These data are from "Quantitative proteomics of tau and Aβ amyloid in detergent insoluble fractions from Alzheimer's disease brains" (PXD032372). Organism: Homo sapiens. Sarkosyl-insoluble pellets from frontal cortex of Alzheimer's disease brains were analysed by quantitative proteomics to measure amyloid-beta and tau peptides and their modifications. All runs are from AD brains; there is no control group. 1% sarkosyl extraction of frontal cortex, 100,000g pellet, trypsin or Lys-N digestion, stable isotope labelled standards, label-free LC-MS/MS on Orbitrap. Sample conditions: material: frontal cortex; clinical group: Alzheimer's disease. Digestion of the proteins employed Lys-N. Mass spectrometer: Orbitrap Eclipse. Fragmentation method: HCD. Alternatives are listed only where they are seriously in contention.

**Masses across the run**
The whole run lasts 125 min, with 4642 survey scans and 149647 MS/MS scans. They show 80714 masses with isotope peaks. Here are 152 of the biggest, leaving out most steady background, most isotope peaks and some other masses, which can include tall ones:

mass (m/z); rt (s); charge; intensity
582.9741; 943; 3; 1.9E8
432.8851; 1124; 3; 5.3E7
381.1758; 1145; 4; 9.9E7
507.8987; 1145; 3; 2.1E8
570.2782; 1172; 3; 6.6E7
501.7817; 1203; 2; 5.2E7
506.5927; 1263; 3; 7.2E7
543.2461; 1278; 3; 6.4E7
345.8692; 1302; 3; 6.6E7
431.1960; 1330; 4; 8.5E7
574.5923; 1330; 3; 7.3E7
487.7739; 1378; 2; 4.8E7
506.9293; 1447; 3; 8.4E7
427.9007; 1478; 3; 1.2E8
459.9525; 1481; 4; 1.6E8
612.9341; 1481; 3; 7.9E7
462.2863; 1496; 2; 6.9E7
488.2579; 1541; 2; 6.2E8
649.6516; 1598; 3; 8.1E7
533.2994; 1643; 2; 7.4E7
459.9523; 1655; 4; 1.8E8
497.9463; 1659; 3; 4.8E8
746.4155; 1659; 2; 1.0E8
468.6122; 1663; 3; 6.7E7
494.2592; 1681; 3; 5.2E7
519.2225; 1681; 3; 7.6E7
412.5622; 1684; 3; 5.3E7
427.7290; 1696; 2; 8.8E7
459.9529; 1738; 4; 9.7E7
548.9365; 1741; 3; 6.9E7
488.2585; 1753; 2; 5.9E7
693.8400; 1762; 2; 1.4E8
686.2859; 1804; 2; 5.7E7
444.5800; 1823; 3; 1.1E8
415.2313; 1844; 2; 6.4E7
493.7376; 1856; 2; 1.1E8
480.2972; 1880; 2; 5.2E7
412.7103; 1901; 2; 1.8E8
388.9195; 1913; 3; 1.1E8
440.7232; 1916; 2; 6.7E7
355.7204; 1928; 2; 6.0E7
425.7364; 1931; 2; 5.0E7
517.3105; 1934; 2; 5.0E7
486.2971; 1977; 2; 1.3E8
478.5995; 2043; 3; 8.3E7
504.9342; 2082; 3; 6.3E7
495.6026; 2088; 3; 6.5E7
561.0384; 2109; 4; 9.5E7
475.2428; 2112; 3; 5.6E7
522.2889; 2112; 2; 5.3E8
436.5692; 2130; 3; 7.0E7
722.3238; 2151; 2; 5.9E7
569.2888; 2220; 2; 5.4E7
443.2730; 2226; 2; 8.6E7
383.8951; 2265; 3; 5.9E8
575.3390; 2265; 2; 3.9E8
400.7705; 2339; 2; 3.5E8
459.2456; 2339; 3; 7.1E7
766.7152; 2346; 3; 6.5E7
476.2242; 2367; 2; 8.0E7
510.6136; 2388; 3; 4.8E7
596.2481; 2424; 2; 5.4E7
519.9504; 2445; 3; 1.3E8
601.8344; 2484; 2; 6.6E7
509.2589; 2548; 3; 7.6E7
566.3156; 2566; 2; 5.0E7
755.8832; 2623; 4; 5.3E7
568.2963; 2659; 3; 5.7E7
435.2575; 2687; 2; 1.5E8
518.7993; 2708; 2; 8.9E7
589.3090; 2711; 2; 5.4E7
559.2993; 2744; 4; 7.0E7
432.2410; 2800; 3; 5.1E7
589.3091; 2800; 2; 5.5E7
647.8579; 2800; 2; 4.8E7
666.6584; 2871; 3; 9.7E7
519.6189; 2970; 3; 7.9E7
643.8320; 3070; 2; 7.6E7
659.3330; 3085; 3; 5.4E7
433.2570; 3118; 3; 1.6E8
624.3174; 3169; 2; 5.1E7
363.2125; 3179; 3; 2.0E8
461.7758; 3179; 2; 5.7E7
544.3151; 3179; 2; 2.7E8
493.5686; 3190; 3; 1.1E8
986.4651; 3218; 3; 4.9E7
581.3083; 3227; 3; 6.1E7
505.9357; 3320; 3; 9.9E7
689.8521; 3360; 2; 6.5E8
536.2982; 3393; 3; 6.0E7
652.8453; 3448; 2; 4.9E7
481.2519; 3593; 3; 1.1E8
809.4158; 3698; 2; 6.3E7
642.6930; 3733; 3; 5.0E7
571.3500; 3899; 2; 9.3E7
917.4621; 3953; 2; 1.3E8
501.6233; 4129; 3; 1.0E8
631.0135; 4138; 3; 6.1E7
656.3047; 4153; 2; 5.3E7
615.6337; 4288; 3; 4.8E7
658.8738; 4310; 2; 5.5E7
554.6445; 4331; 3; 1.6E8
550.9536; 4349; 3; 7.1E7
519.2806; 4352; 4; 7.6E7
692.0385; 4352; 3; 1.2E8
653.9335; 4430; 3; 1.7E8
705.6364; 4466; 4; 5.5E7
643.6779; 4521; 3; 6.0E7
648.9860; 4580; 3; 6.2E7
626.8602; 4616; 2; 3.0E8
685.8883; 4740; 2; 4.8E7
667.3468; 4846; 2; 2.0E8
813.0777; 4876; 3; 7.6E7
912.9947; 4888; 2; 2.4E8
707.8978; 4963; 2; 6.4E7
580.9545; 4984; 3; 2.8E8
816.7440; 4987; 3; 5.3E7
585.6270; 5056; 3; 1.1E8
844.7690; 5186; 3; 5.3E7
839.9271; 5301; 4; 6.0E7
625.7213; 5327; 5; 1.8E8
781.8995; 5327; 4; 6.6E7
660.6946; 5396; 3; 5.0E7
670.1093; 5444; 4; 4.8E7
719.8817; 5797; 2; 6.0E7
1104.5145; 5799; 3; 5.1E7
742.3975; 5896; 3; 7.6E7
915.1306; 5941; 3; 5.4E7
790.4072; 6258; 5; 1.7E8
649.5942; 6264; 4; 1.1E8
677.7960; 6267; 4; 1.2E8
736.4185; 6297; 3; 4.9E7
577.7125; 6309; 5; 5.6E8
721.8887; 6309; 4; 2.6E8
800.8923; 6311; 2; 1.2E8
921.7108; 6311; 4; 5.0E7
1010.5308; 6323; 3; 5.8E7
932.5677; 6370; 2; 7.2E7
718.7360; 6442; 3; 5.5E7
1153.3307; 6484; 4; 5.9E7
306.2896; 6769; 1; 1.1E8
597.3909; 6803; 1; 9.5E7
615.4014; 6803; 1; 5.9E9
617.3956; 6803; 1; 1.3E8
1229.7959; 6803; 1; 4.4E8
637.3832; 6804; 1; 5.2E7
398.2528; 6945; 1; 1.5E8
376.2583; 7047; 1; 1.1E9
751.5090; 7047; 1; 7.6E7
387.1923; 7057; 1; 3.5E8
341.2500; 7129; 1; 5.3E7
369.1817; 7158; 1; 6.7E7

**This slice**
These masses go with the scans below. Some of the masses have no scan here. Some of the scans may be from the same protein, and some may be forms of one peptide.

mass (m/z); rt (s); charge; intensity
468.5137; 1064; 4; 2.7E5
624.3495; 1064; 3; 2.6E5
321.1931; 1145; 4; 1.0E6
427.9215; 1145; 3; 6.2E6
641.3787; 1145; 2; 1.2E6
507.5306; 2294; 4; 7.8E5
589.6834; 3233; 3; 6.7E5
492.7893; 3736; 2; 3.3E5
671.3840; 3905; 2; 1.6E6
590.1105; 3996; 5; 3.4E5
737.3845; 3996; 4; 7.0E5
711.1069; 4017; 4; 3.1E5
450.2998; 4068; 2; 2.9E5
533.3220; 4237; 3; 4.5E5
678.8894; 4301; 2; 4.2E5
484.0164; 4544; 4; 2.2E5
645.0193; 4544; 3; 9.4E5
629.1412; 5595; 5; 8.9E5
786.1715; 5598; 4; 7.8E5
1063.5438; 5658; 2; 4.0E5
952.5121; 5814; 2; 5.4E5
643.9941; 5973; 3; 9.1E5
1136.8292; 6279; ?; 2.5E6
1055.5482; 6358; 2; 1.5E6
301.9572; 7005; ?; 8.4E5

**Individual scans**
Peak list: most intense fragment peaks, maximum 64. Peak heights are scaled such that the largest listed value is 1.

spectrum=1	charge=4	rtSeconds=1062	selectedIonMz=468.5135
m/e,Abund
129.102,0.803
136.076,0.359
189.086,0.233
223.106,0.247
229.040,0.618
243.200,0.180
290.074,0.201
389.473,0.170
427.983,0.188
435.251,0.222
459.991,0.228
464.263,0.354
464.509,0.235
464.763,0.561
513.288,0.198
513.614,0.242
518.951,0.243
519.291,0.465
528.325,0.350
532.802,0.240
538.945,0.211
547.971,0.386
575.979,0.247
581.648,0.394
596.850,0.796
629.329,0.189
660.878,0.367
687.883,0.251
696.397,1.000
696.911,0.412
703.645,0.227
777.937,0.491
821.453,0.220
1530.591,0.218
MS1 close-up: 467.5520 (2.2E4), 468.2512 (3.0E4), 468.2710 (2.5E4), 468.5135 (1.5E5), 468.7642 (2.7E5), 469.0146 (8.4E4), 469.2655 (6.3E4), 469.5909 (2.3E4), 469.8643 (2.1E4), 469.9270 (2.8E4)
Hits:
1. KTSYAQHQQVRQIRK (99%)
Fragment annotation: y(11)++ (696.397) | y(1)-H2O (129.102) | y(9)++ (596.850) | y(12)++ (777.937) | y(14)+++ (581.648) | y(13)+++ (547.971) | y(10)++ (660.878) | immonium Y (136.076) | precursor-NH3++++ (464.263) | y(8)++ (528.325) | y(11)-NH3++ (687.883) | y(12)+++ (518.951) | int. TS (189.086) | y(13)++ (821.453)

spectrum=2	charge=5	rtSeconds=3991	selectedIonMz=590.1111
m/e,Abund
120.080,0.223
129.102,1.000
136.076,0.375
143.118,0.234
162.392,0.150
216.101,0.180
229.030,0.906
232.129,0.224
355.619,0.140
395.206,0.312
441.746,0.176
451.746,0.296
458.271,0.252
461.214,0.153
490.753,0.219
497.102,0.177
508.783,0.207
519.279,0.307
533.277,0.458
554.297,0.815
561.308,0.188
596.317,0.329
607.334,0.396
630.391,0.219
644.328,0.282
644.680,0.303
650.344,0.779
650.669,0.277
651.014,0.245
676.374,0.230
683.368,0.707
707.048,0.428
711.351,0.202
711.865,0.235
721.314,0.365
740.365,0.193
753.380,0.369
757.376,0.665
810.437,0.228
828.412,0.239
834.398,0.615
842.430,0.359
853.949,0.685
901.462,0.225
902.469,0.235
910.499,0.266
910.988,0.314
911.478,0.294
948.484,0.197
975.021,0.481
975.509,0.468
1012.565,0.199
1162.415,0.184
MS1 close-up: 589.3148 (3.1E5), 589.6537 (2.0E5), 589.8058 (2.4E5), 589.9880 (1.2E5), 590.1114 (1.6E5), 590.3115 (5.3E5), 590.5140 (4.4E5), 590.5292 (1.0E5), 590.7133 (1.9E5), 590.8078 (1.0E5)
Hits:
1. KEIEQEAAVELSQLRDPQHDLDRVK (90%)
Fragment annotation: y(1)-H2O (129.102) | y(9)++ (554.297) | y(16)+++ (650.344) | y(17)+++ (683.368) | y(14)++ (853.949) | b(6) (757.376) | y(16)++ (975.021) | y(18)+++ (707.048) | y(15)+++ (607.334) | b(16)-H2O++ (911.478) | y(15)++ (910.499) | b(7) (828.412) | y(13)++ (810.437) | b(9)-H2O++ (490.753) | y(5) (630.391) | y(7)++ (441.746)

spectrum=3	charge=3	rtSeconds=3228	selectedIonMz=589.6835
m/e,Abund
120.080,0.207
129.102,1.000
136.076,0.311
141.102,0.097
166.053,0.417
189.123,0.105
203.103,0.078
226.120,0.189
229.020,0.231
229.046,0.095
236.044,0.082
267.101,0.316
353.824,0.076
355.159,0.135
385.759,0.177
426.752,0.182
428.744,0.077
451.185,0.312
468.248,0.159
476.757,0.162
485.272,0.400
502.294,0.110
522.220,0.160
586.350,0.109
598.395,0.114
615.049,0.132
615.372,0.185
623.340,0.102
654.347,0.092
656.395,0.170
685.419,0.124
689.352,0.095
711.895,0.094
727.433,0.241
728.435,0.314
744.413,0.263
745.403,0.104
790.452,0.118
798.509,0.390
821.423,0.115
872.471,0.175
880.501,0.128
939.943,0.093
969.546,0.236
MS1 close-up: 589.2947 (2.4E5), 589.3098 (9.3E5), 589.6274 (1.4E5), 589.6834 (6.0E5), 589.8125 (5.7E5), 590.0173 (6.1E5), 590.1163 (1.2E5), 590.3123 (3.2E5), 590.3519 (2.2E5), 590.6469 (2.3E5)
Hits:
1. KKLVESLPQEIKANVA (99%)
Fragment annotation: b(2)++ (129.102) | y(9)++ (485.272) | b(7) (798.509) | y(7) (744.413) | y(9) (969.546) | y(6) (615.372) | y(8) (872.471) | y(9)-NH3++ (476.757) | int. PQE (355.159) | b(6) (685.419) | b(5) (598.395) | y(5) (502.294) | y(2) (189.123)
Probable second peptide in the scan: KEITALAPSTM[Oxidation], 2+, precursor 589.31. Ions: y(1) (166.053) | y(2) (267.101) | y(4) (451.185) | y(5) (522.220) | b(6) (656.395) | b(7) (727.433)

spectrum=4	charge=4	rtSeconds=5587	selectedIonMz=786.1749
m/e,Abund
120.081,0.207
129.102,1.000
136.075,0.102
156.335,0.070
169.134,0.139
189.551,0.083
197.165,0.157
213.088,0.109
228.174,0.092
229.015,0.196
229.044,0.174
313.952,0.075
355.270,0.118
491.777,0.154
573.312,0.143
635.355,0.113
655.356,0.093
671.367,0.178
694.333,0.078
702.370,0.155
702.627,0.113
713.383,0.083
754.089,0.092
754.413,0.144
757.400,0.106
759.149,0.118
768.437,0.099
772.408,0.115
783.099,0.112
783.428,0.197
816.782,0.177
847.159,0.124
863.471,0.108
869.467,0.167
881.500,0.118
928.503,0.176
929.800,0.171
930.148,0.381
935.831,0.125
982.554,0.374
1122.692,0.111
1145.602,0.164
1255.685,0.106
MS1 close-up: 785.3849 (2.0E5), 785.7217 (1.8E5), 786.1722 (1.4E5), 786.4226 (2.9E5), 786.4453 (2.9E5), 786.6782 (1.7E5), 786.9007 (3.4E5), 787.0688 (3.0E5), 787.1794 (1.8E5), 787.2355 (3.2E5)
Hits:
1. KLIPDSIGKDIEKAC[Carbamidomethyl]QSIYPLHDVFVR (60%)
Fragment annotation: y(8) (982.554) | immonium F (120.081) | y(24)+++ (929.800) | y(9) (1145.602) | y(8)++ (491.777) | y(6)-H2O (754.413) | y(9)++ (573.312) | b(3)-H2O++ (169.134) | b(3) (355.270) | y(6) (772.408) | y(5) (635.355) | immonium Y (136.075)

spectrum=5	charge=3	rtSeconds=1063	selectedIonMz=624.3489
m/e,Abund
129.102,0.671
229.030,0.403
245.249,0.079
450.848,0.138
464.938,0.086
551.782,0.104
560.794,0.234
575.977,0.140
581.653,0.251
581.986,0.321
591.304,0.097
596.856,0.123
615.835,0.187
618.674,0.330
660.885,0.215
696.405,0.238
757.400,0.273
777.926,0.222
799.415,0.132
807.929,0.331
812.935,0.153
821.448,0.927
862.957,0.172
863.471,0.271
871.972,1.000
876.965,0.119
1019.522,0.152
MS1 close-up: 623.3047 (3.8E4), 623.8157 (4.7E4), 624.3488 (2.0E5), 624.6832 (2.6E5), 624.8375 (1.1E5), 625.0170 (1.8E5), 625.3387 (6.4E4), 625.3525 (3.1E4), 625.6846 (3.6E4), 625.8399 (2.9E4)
Same neutral mass as scan 1, in a different charge state and at about the same time. Recurring here: that scan's y(9)++, y(10)++, y(11)++, y(12)++, y(13)++ and y(14)+++.
Hits:
1. KTSYAQHQQVRQIRK (99%)
Fragment annotation: y(14)++ (871.972) | y(13)++ (821.448) | y(1)-H2O (129.102) | precursor-NH3+++ (618.674) | y(14)+++ 13C (581.986) | y(14)-NH3++ (863.471) | y(14)+++ (581.653) | y(11)++ (696.405) | y(12)++ (777.926) | y(10)++ (660.885) | b(14)++ (862.957) | y(13)-NH3++ (812.935) | y(9)++ (596.856)

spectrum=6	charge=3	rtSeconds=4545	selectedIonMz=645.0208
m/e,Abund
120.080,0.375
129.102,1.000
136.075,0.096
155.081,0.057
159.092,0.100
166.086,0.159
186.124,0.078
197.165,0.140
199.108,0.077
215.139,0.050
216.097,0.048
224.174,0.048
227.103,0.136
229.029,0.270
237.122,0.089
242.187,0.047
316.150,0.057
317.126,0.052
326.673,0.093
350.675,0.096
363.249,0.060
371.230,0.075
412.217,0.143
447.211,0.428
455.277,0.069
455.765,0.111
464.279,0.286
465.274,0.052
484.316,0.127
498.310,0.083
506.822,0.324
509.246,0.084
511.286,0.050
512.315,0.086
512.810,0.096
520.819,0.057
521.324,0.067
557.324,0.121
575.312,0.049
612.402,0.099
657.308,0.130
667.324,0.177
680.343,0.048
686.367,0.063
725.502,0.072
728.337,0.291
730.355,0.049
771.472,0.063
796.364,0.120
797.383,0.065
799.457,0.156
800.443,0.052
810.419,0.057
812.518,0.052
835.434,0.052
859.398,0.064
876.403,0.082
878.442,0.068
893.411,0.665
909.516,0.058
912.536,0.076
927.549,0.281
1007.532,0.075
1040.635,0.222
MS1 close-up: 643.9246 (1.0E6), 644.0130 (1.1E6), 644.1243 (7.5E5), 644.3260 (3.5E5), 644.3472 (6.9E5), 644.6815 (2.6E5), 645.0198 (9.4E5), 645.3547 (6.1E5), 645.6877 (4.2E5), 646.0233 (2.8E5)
Hits:
1. KIEIKLSDIPEGKNMAF (99%)
Fragment annotation: y(8) (893.411) | y(8)++ (447.211) | immonium F (120.080) | b(8)++ (464.279) | b(8) (927.549) | b(9) (1040.635) | y(6) (667.324) | y(1) (166.086) | int. PEGK (412.217) | int. PE (227.103) | b(4) (484.316) | y(7) (796.364) | b(8)-NH3++ (455.765) | b(5) (612.402) | y(2) (237.122) | b(9)-NH3++ (512.315) | y(8)-NH3 (876.403) | int. GK (186.124) | int. PE-CO (199.108) | b(3) (371.230) | b(6) (725.502) | b(8)-H2O++ (455.277) | b(9)++ 13C (521.324) | b(6)++ (363.249) | b(9)++ (520.819) | int. LSD (316.150) | b(7) (812.518) | int. NMA (317.126) | b(2)-H2O (224.174) | b(2) (242.187)

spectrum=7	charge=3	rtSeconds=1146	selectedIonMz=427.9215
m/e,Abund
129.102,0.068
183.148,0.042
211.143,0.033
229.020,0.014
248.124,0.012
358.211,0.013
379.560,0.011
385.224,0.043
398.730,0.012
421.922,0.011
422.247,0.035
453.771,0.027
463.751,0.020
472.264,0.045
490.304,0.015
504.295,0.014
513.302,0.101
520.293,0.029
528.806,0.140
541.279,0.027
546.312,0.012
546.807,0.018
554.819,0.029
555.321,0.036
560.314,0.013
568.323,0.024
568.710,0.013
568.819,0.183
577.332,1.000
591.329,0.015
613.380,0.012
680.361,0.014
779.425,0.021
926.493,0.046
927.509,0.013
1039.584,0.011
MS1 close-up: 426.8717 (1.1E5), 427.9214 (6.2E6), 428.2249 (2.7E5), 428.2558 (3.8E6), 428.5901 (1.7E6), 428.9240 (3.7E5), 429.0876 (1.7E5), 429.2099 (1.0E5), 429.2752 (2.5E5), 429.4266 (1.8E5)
Hits:
1. KPLFVRHRTQ (99%)
Fragment annotation: y(9)++ (577.332) | y(9)-NH3++ (568.819) | y(8)++ (528.806) | y(7)-NH3 (926.493) | y(7)++ (472.264) | y(9)+++ (385.224) | int. PL-CO (183.148) | precursor-NH3+++ (422.247) | int. PL (211.143) | y(8)-NH3++ (520.293) | y(4) (541.279) | y(9)-H2O++ (568.323) | y(6)-NH3 (779.425) | y(7)-NH3++ (463.751) | y(5)-NH3 (680.361) | int. PLF (358.211) | int. PLFVR (613.380) | y(6)++ (398.730) | y(2) (248.124) | precursor-H2O+++ (421.922) | y(8)-NH3 (1039.584)

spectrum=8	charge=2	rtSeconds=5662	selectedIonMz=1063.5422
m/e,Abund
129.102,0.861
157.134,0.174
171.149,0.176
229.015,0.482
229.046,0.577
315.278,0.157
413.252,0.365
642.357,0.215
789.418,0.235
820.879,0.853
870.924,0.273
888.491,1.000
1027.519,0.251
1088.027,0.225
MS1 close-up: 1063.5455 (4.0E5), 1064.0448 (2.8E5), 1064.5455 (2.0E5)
Hits:
1. KNAVTQFVSSM[Oxidation]SASADVLALA (90%)
Fragment annotation: b(8) (888.491) | b(16)++ (820.879) | b(4) (413.252) | b(7) (789.418) | b(6) (642.357)

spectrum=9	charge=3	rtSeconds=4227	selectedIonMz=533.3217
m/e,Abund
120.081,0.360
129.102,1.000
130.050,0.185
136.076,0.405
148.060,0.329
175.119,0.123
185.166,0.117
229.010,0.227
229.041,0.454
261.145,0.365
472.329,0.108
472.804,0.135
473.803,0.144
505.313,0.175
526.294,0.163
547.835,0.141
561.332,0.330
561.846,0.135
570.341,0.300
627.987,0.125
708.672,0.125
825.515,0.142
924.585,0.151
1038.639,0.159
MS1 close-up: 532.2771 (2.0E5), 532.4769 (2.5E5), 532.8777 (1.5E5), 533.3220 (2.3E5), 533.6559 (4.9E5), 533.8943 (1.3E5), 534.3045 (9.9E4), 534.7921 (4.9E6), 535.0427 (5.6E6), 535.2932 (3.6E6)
Hits:
1. KIKAALEAVGGTVVLE (90%)
Fragment annotation: y(2) (261.145) | b(12)-H2O++ (561.332) | y(1) (148.060) | b(12)++ (570.341) | y(1)-H2O (130.050) | b(11) (1038.639) | b(9) (924.585) | b(8) (825.515)

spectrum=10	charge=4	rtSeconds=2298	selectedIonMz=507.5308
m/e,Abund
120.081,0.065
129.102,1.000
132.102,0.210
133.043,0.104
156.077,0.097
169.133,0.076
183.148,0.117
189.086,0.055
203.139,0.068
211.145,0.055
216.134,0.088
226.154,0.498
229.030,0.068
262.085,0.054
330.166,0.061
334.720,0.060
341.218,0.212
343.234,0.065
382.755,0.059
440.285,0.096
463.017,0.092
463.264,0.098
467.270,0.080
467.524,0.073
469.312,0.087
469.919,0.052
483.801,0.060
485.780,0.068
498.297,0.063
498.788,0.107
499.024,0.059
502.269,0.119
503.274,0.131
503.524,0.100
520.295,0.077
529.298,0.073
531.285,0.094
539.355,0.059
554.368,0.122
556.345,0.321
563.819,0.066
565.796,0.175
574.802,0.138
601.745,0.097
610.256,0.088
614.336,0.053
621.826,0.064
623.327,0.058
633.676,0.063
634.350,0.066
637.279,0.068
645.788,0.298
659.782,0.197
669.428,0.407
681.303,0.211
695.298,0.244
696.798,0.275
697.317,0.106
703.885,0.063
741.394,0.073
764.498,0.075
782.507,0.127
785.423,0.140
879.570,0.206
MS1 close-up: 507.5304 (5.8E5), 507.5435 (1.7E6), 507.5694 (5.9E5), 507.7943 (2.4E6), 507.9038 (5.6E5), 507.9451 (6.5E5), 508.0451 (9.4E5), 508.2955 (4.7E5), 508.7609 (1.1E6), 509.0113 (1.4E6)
Hits:
1. KERTHFTVRLTEAKPVD (90%)
Fragment annotation: b(13)++ (785.423) | precursor-NH3++++ (503.274) | precursor-NH3++++ 13C (503.524) | y(5) (529.298) | b(12)-NH3++ (741.394) | b(5)-H2O (634.350) | immonium F (120.081) | y(16)+++ (633.676) | y(3) (330.166)

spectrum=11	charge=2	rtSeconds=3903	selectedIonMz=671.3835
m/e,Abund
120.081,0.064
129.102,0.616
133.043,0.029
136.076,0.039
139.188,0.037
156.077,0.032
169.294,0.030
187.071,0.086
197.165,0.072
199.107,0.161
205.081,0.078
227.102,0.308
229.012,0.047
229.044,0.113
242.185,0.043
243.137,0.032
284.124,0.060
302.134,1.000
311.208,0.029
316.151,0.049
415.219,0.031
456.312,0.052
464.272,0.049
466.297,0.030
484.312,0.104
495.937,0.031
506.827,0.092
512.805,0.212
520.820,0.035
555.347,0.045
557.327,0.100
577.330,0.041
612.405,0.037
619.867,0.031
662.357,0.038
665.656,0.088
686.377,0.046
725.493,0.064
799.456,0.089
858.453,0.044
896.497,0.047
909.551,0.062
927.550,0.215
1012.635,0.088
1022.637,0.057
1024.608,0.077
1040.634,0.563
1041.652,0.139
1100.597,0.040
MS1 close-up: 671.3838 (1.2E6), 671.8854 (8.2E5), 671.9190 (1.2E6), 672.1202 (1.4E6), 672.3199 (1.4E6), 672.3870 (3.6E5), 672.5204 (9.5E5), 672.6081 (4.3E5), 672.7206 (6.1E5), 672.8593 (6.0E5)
Relative to scan 6, the neutral mass is about 591.29 Da lighter. The peaks in common include that scan's b(2), b(4), b(5), b(6), b(8), b(9) and b(9)++. Moved by the same mass: that scan's y(7) to 205.081 (y(2) here).
Hits:
1. KIEIKLSDIPEG (99%)
Fragment annotation: y(3) (302.134) | b(9) (1040.634) | int. PE (227.102) | b(8) (927.550) | int. PE-CO (199.107) | b(4) (484.312) | a(9) (1012.635) | y(2)-H2O (187.071) | y(2) (205.081) | b(6) (725.493) | y(3)-H2O (284.124) | int. LSD (316.151) | y(8) (858.453) | b(2) (242.185) | b(5) (612.405) | b(9)++ (520.820) | y(4) (415.219) | b(4)-H2O (466.297)

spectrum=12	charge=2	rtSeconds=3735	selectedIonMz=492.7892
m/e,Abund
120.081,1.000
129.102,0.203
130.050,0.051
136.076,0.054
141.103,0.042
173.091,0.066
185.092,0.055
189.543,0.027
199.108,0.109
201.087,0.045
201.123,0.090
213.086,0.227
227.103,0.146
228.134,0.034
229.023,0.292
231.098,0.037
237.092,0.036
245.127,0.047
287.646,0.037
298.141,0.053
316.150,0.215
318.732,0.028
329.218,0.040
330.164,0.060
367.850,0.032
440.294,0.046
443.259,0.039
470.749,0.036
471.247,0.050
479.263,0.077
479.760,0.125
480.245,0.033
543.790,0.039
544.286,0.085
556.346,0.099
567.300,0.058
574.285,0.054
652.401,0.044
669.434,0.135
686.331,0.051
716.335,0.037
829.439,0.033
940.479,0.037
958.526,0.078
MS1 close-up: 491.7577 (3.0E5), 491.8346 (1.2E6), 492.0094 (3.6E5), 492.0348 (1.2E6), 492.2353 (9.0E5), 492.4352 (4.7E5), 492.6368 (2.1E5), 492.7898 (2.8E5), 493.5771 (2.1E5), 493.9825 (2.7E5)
Hits:
1. KSLNLLPEA (99%)
Fragment annotation: y(3) (316.150) | b(6) (669.434) | b(2)-NH3 (199.108) | b(5) (556.346) | y(3)-H2O (298.141) | y(2)-H2O (201.087) | b(6)-NH3 (652.401) | b(3) (329.218) | b(4) (443.259)

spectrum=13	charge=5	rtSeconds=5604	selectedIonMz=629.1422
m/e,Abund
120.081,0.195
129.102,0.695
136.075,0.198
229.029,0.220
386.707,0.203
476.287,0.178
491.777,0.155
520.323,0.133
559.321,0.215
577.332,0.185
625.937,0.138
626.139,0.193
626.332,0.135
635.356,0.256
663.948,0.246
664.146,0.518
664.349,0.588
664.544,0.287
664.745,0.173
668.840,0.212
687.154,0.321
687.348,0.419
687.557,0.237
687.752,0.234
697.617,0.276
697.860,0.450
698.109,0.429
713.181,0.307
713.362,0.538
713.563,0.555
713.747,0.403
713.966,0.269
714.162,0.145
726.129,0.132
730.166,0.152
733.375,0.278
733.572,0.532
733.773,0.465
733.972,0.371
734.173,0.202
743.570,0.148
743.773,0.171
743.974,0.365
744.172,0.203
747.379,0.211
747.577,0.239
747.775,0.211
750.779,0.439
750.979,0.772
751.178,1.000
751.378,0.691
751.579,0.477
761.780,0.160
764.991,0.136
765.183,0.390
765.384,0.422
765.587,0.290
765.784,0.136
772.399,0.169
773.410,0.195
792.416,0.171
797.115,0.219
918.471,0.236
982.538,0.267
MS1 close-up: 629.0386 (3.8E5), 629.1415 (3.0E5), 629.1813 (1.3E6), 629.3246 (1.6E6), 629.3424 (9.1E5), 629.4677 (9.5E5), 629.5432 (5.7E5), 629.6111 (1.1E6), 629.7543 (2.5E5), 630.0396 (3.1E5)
Hits:
1. KLIPDSIGKDIEKAC[Carbamidomethyl]QSIYPLHDVFVR (60%)
Fragment annotation: y(11)-H2O++ (664.349) | y(8) (982.538) | y(5) (635.356) | y(6)++ (386.707) | immonium Y (136.075) | y(19)+++ (773.410) | immonium F (120.081) | y(20)+++ (792.416) | y(6) (772.399) | y(8)++ (491.777) | y(4) (520.323)

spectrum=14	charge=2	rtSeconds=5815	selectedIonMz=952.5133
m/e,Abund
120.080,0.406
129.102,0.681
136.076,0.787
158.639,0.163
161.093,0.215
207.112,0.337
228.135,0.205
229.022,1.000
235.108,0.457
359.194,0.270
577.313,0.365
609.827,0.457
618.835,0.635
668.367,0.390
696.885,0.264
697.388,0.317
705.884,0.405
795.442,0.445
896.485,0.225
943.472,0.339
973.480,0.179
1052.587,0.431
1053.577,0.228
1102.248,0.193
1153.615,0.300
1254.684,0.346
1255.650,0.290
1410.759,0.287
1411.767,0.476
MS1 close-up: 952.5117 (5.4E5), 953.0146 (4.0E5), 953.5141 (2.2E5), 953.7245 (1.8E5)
Hits:
1. KGFSYLVTGVTTVGVAYAA (90%)
Fragment annotation: immonium Y (136.076) | b(12)-H2O++ (618.835) | b(14) 13C (1411.767) | int. FS (235.108) | b(7) (795.442) | b(10) (1052.587) | immonium F (120.080) | b(14)++ (705.884) | b(13)-H2O++ (668.367) | b(11)++ (577.313) | b(12) (1254.684) | int. FS-CO (207.112) | b(14)-H2O++ 13C (697.388) | b(11) (1153.615) | b(14) (1410.759) | int. TGVT (359.194) | b(14)-H2O++ (696.885) | b(8) (896.485) | y(2) (161.093) | int. GVA (228.135)

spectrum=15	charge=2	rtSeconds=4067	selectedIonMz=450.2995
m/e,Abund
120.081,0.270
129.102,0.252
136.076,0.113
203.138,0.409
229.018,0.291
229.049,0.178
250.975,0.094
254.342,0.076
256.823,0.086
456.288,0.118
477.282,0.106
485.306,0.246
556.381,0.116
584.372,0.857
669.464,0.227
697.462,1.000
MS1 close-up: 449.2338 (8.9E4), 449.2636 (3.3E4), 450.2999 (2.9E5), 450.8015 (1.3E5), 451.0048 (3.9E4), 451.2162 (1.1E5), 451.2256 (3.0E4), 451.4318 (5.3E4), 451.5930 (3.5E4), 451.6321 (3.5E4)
Hits:
1. KLTAAVLLA (90%)
Fragment annotation: b(7) (697.462) | b(6) (584.372) | y(2) (203.138) | b(5) (485.306) | a(7) (669.464) | a(6) (556.381)

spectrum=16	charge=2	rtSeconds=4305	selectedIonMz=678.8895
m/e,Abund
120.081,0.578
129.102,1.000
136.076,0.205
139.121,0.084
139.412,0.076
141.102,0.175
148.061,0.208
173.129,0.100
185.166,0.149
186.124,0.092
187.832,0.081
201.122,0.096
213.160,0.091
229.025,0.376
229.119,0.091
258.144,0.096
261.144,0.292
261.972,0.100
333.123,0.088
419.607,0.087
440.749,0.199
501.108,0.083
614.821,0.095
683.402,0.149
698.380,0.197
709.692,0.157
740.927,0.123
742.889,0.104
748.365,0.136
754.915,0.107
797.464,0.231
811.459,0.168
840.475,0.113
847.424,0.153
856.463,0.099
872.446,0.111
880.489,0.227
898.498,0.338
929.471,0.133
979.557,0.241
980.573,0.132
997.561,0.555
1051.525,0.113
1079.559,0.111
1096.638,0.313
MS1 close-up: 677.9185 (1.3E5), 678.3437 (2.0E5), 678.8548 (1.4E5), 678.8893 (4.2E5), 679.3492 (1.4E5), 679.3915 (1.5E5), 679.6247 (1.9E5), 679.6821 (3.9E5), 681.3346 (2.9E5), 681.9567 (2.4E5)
Relative to scan 9, the neutral mass is about 241.18 Da lighter. Recurring here: scan 9's y(1) and y(2). Moved by the same mass: scan 9's b(9) to 683.402 (b(7) here), b(11) to 797.464 (b(9) here).
Hits:
1. KAALEAVGGTVVLE (90%)
Fragment annotation: b(11) (997.561) | b(10) (898.498) | b(12) (1096.638) | y(2) (261.144) | b(11)-H2O (979.557) | b(9) (797.464) | b(10)-H2O (880.489) | y(1) (148.061) | b(10)-H2O++ (440.749) | b(7) (683.402) | int. GTV (258.144)

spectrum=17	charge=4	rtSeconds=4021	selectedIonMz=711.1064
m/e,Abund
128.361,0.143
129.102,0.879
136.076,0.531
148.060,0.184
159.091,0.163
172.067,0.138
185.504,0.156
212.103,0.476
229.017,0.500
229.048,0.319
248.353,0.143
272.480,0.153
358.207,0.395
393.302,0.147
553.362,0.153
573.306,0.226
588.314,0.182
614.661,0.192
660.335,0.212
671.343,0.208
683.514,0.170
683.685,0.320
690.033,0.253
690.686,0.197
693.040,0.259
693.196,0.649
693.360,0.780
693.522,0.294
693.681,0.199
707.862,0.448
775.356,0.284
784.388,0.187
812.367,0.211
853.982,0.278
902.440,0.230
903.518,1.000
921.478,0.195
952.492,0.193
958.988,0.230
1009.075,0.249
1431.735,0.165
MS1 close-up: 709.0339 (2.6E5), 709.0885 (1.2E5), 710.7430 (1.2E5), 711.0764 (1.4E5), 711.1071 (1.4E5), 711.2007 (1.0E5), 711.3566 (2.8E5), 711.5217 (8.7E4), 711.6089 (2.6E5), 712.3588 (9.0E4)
Hits:
1. KFC[Carbamidomethyl]GTFAILHVRDVTTGYDSSQPNK (90%)
Fragment annotation: y(1)-H2O (129.102) | immonium Y (136.076) | y(3) (358.207) | y(7) (775.356) | y(16)++ (902.440) | y(17)++ (958.988) | y(5) (573.306) | y(6) (660.335) | b(7) (812.367) | b(17)++ (952.492) | y(14)++ (784.388) | b(10)++ (588.314)

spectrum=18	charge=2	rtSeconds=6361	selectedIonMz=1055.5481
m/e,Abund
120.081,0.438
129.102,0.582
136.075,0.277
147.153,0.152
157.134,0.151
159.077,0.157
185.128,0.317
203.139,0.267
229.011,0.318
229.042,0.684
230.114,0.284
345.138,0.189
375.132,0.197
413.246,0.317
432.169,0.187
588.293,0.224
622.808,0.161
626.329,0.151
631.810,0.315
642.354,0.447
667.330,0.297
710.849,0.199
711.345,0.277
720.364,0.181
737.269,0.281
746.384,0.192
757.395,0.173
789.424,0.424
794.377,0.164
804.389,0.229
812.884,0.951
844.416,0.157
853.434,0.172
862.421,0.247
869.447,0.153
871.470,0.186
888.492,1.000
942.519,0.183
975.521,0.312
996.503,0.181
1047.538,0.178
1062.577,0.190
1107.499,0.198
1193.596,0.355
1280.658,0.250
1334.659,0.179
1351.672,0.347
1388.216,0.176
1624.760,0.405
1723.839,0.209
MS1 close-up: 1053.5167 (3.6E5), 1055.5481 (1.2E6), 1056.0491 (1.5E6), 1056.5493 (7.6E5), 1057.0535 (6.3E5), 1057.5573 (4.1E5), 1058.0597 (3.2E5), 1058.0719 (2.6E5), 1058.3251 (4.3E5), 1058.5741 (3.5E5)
Compared with scan 8, the neutral mass is about 15.99 Da lighter. Shared peaks include that scan's b(4), b(6), b(7) and b(8). Shifted by that mass, divided by the ion's charge: that scan's b(16)++ to 812.884.
Hits:
1. KNAVTQFVSSMSASADVLALA (99%)
Fragment annotation: b(8) (888.492) | b(16)++ (812.884) | b(6) (642.354) | immonium F (120.081) | b(7) (789.424) | b(16) (1624.760) | b(11) (1193.596) | b(13) (1351.672) | b(4) (413.246) | y(2)-H2O (185.128) | b(12)-H2O++ (631.810) | b(9) (975.521) | b(13)-H2O++ (667.330) | int. TQ (230.114) | b(14)-NH3++ (711.345) | y(2) (203.139) | b(17)++ (862.421) | b(11)-H2O++ (588.293) | b(17) (1723.839) | b(14)-H2O++ (710.849) | int. ASAD (345.138) | b(8)-NH3 (871.470) | b(13)-NH3 (1334.659) | int. SA (159.077)

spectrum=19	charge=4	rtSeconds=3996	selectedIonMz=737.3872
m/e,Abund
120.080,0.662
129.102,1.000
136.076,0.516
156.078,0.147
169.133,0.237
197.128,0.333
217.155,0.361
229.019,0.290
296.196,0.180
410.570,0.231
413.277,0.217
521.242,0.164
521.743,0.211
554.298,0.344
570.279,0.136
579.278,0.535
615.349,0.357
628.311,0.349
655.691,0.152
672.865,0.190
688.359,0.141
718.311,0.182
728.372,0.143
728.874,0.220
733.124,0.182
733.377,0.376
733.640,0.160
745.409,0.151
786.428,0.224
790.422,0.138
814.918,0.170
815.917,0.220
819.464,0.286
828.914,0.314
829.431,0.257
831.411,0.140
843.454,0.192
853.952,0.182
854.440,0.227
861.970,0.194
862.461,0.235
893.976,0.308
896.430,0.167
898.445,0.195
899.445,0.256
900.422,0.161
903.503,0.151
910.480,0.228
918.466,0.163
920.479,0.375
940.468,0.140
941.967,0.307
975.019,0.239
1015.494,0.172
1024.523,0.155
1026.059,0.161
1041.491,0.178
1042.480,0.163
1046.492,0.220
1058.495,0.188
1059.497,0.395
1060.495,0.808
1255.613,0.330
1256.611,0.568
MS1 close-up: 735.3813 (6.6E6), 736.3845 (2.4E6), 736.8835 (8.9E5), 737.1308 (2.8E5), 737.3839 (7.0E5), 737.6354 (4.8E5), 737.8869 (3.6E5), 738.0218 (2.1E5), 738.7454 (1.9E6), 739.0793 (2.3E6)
The same neutral mass as scan 2, in a different charge state and at about the same time. The peaks in common include scan 2's y(9)++, y(14)++, y(15)++ and y(16)++.
Hits:
1. KEIEQEAAVELSQLRDPQHDLDRVK (90%)
Fragment annotation: y(1)-H2O (129.102) | precursor-NH3++++ 13C (733.377) | b(16)++ (920.479) | y(9)++ (554.298) | b(8) (899.445) | y(16)++ (975.019) | y(15)++ (910.480) | b(15)-NH3++ (854.440) | b(13)++ 13C (728.874) | precursor-NH3++++ (733.124) | y(14)++ (853.952) | b(18)-NH3++ (1024.523) | y(6) (745.409) | b(13)++ (728.372)

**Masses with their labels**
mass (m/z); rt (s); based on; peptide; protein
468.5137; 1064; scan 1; KTSYAQHQQVRQIRK; RPS3A
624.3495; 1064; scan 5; KTSYAQHQQVRQIRK; RPS3A
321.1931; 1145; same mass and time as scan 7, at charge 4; KPLFVRHRTQ; UQCRFS1 (or a close relative)
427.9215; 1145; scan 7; KPLFVRHRTQ; UQCRFS1 (or a close relative)
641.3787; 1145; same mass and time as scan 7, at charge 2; KPLFVRHRTQ; UQCRFS1 (or a close relative)
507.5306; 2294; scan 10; KERTHFTVRLTEAKPVD; MRPL12
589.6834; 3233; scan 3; KKLVESLPQEIKANVA; MRPL12
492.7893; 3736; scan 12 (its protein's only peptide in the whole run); KSLNLLPEA; APBA2 (rests on one peptide)
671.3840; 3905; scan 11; KIEIKLSDIPEG; UQCRFS1 (or a close relative)
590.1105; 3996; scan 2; KEIEQEAAVELSQLRDPQHDLDRVK; UQCRFS1
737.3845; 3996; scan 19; KEIEQEAAVELSQLRDPQHDLDRVK; UQCRFS1
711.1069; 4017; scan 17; KFC[Carbamidomethyl]GTFAILHVRDVTTGYDSSQPNK; PGM2L1
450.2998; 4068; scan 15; KLTAAVLLA; PGM2L1
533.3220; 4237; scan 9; KIKAALEAVGGTVVLE; MRPL12
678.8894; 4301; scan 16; KAALEAVGGTVVLE; MRPL12
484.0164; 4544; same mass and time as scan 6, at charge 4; KIEIKLSDIPEGKNMAF; UQCRFS1 (or a close relative)
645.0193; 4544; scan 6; KIEIKLSDIPEGKNMAF; UQCRFS1 (or a close relative)
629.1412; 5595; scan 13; KLIPDSIGKDIEKAC[Carbamidomethyl]QSIYPLHDVFVR (uncertain); RPS3A, if the peptide is right
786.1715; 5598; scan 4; KLIPDSIGKDIEKAC[Carbamidomethyl]QSIYPLHDVFVR (uncertain); RPS3A, if the peptide is right
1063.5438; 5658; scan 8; KNAVTQFVSSM[Oxidation]SASADVLALA; UQCRFS1 (or a close relative)
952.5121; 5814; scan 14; KGFSYLVTGVTTVGVAYAA; UQCRFS1 (or a close relative)
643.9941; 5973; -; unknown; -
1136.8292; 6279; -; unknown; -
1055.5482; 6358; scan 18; KNAVTQFVSSMSASADVLALA; UQCRFS1 (or a close relative)
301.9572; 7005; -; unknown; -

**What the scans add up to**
- Scans 2, 6, 7, 8, 11, 14, 18 and 19: 6 peptides of Cytochrome b-c1 complex subunit Rieske, mitochondrial (UQCRFS1, P47985). These scans cover residues 111-167 and 172-206 of its 274 residues. 5 of the peptides could also come from a close relative.
- Scans 3, 9, 10 and 16: 4 peptides of Large ribosomal subunit protein bL12m (MRPL12, P52815). These scans cover residues 125-141, 162-177 and 183-198 of its 198 residues.
- Scans 15 and 17: 2 peptides of Glucose 1,6-bisphosphate synthase (PGM2L1, Q6PCE3). These scans cover residues 132-140 and 518-542 of its 622 residues.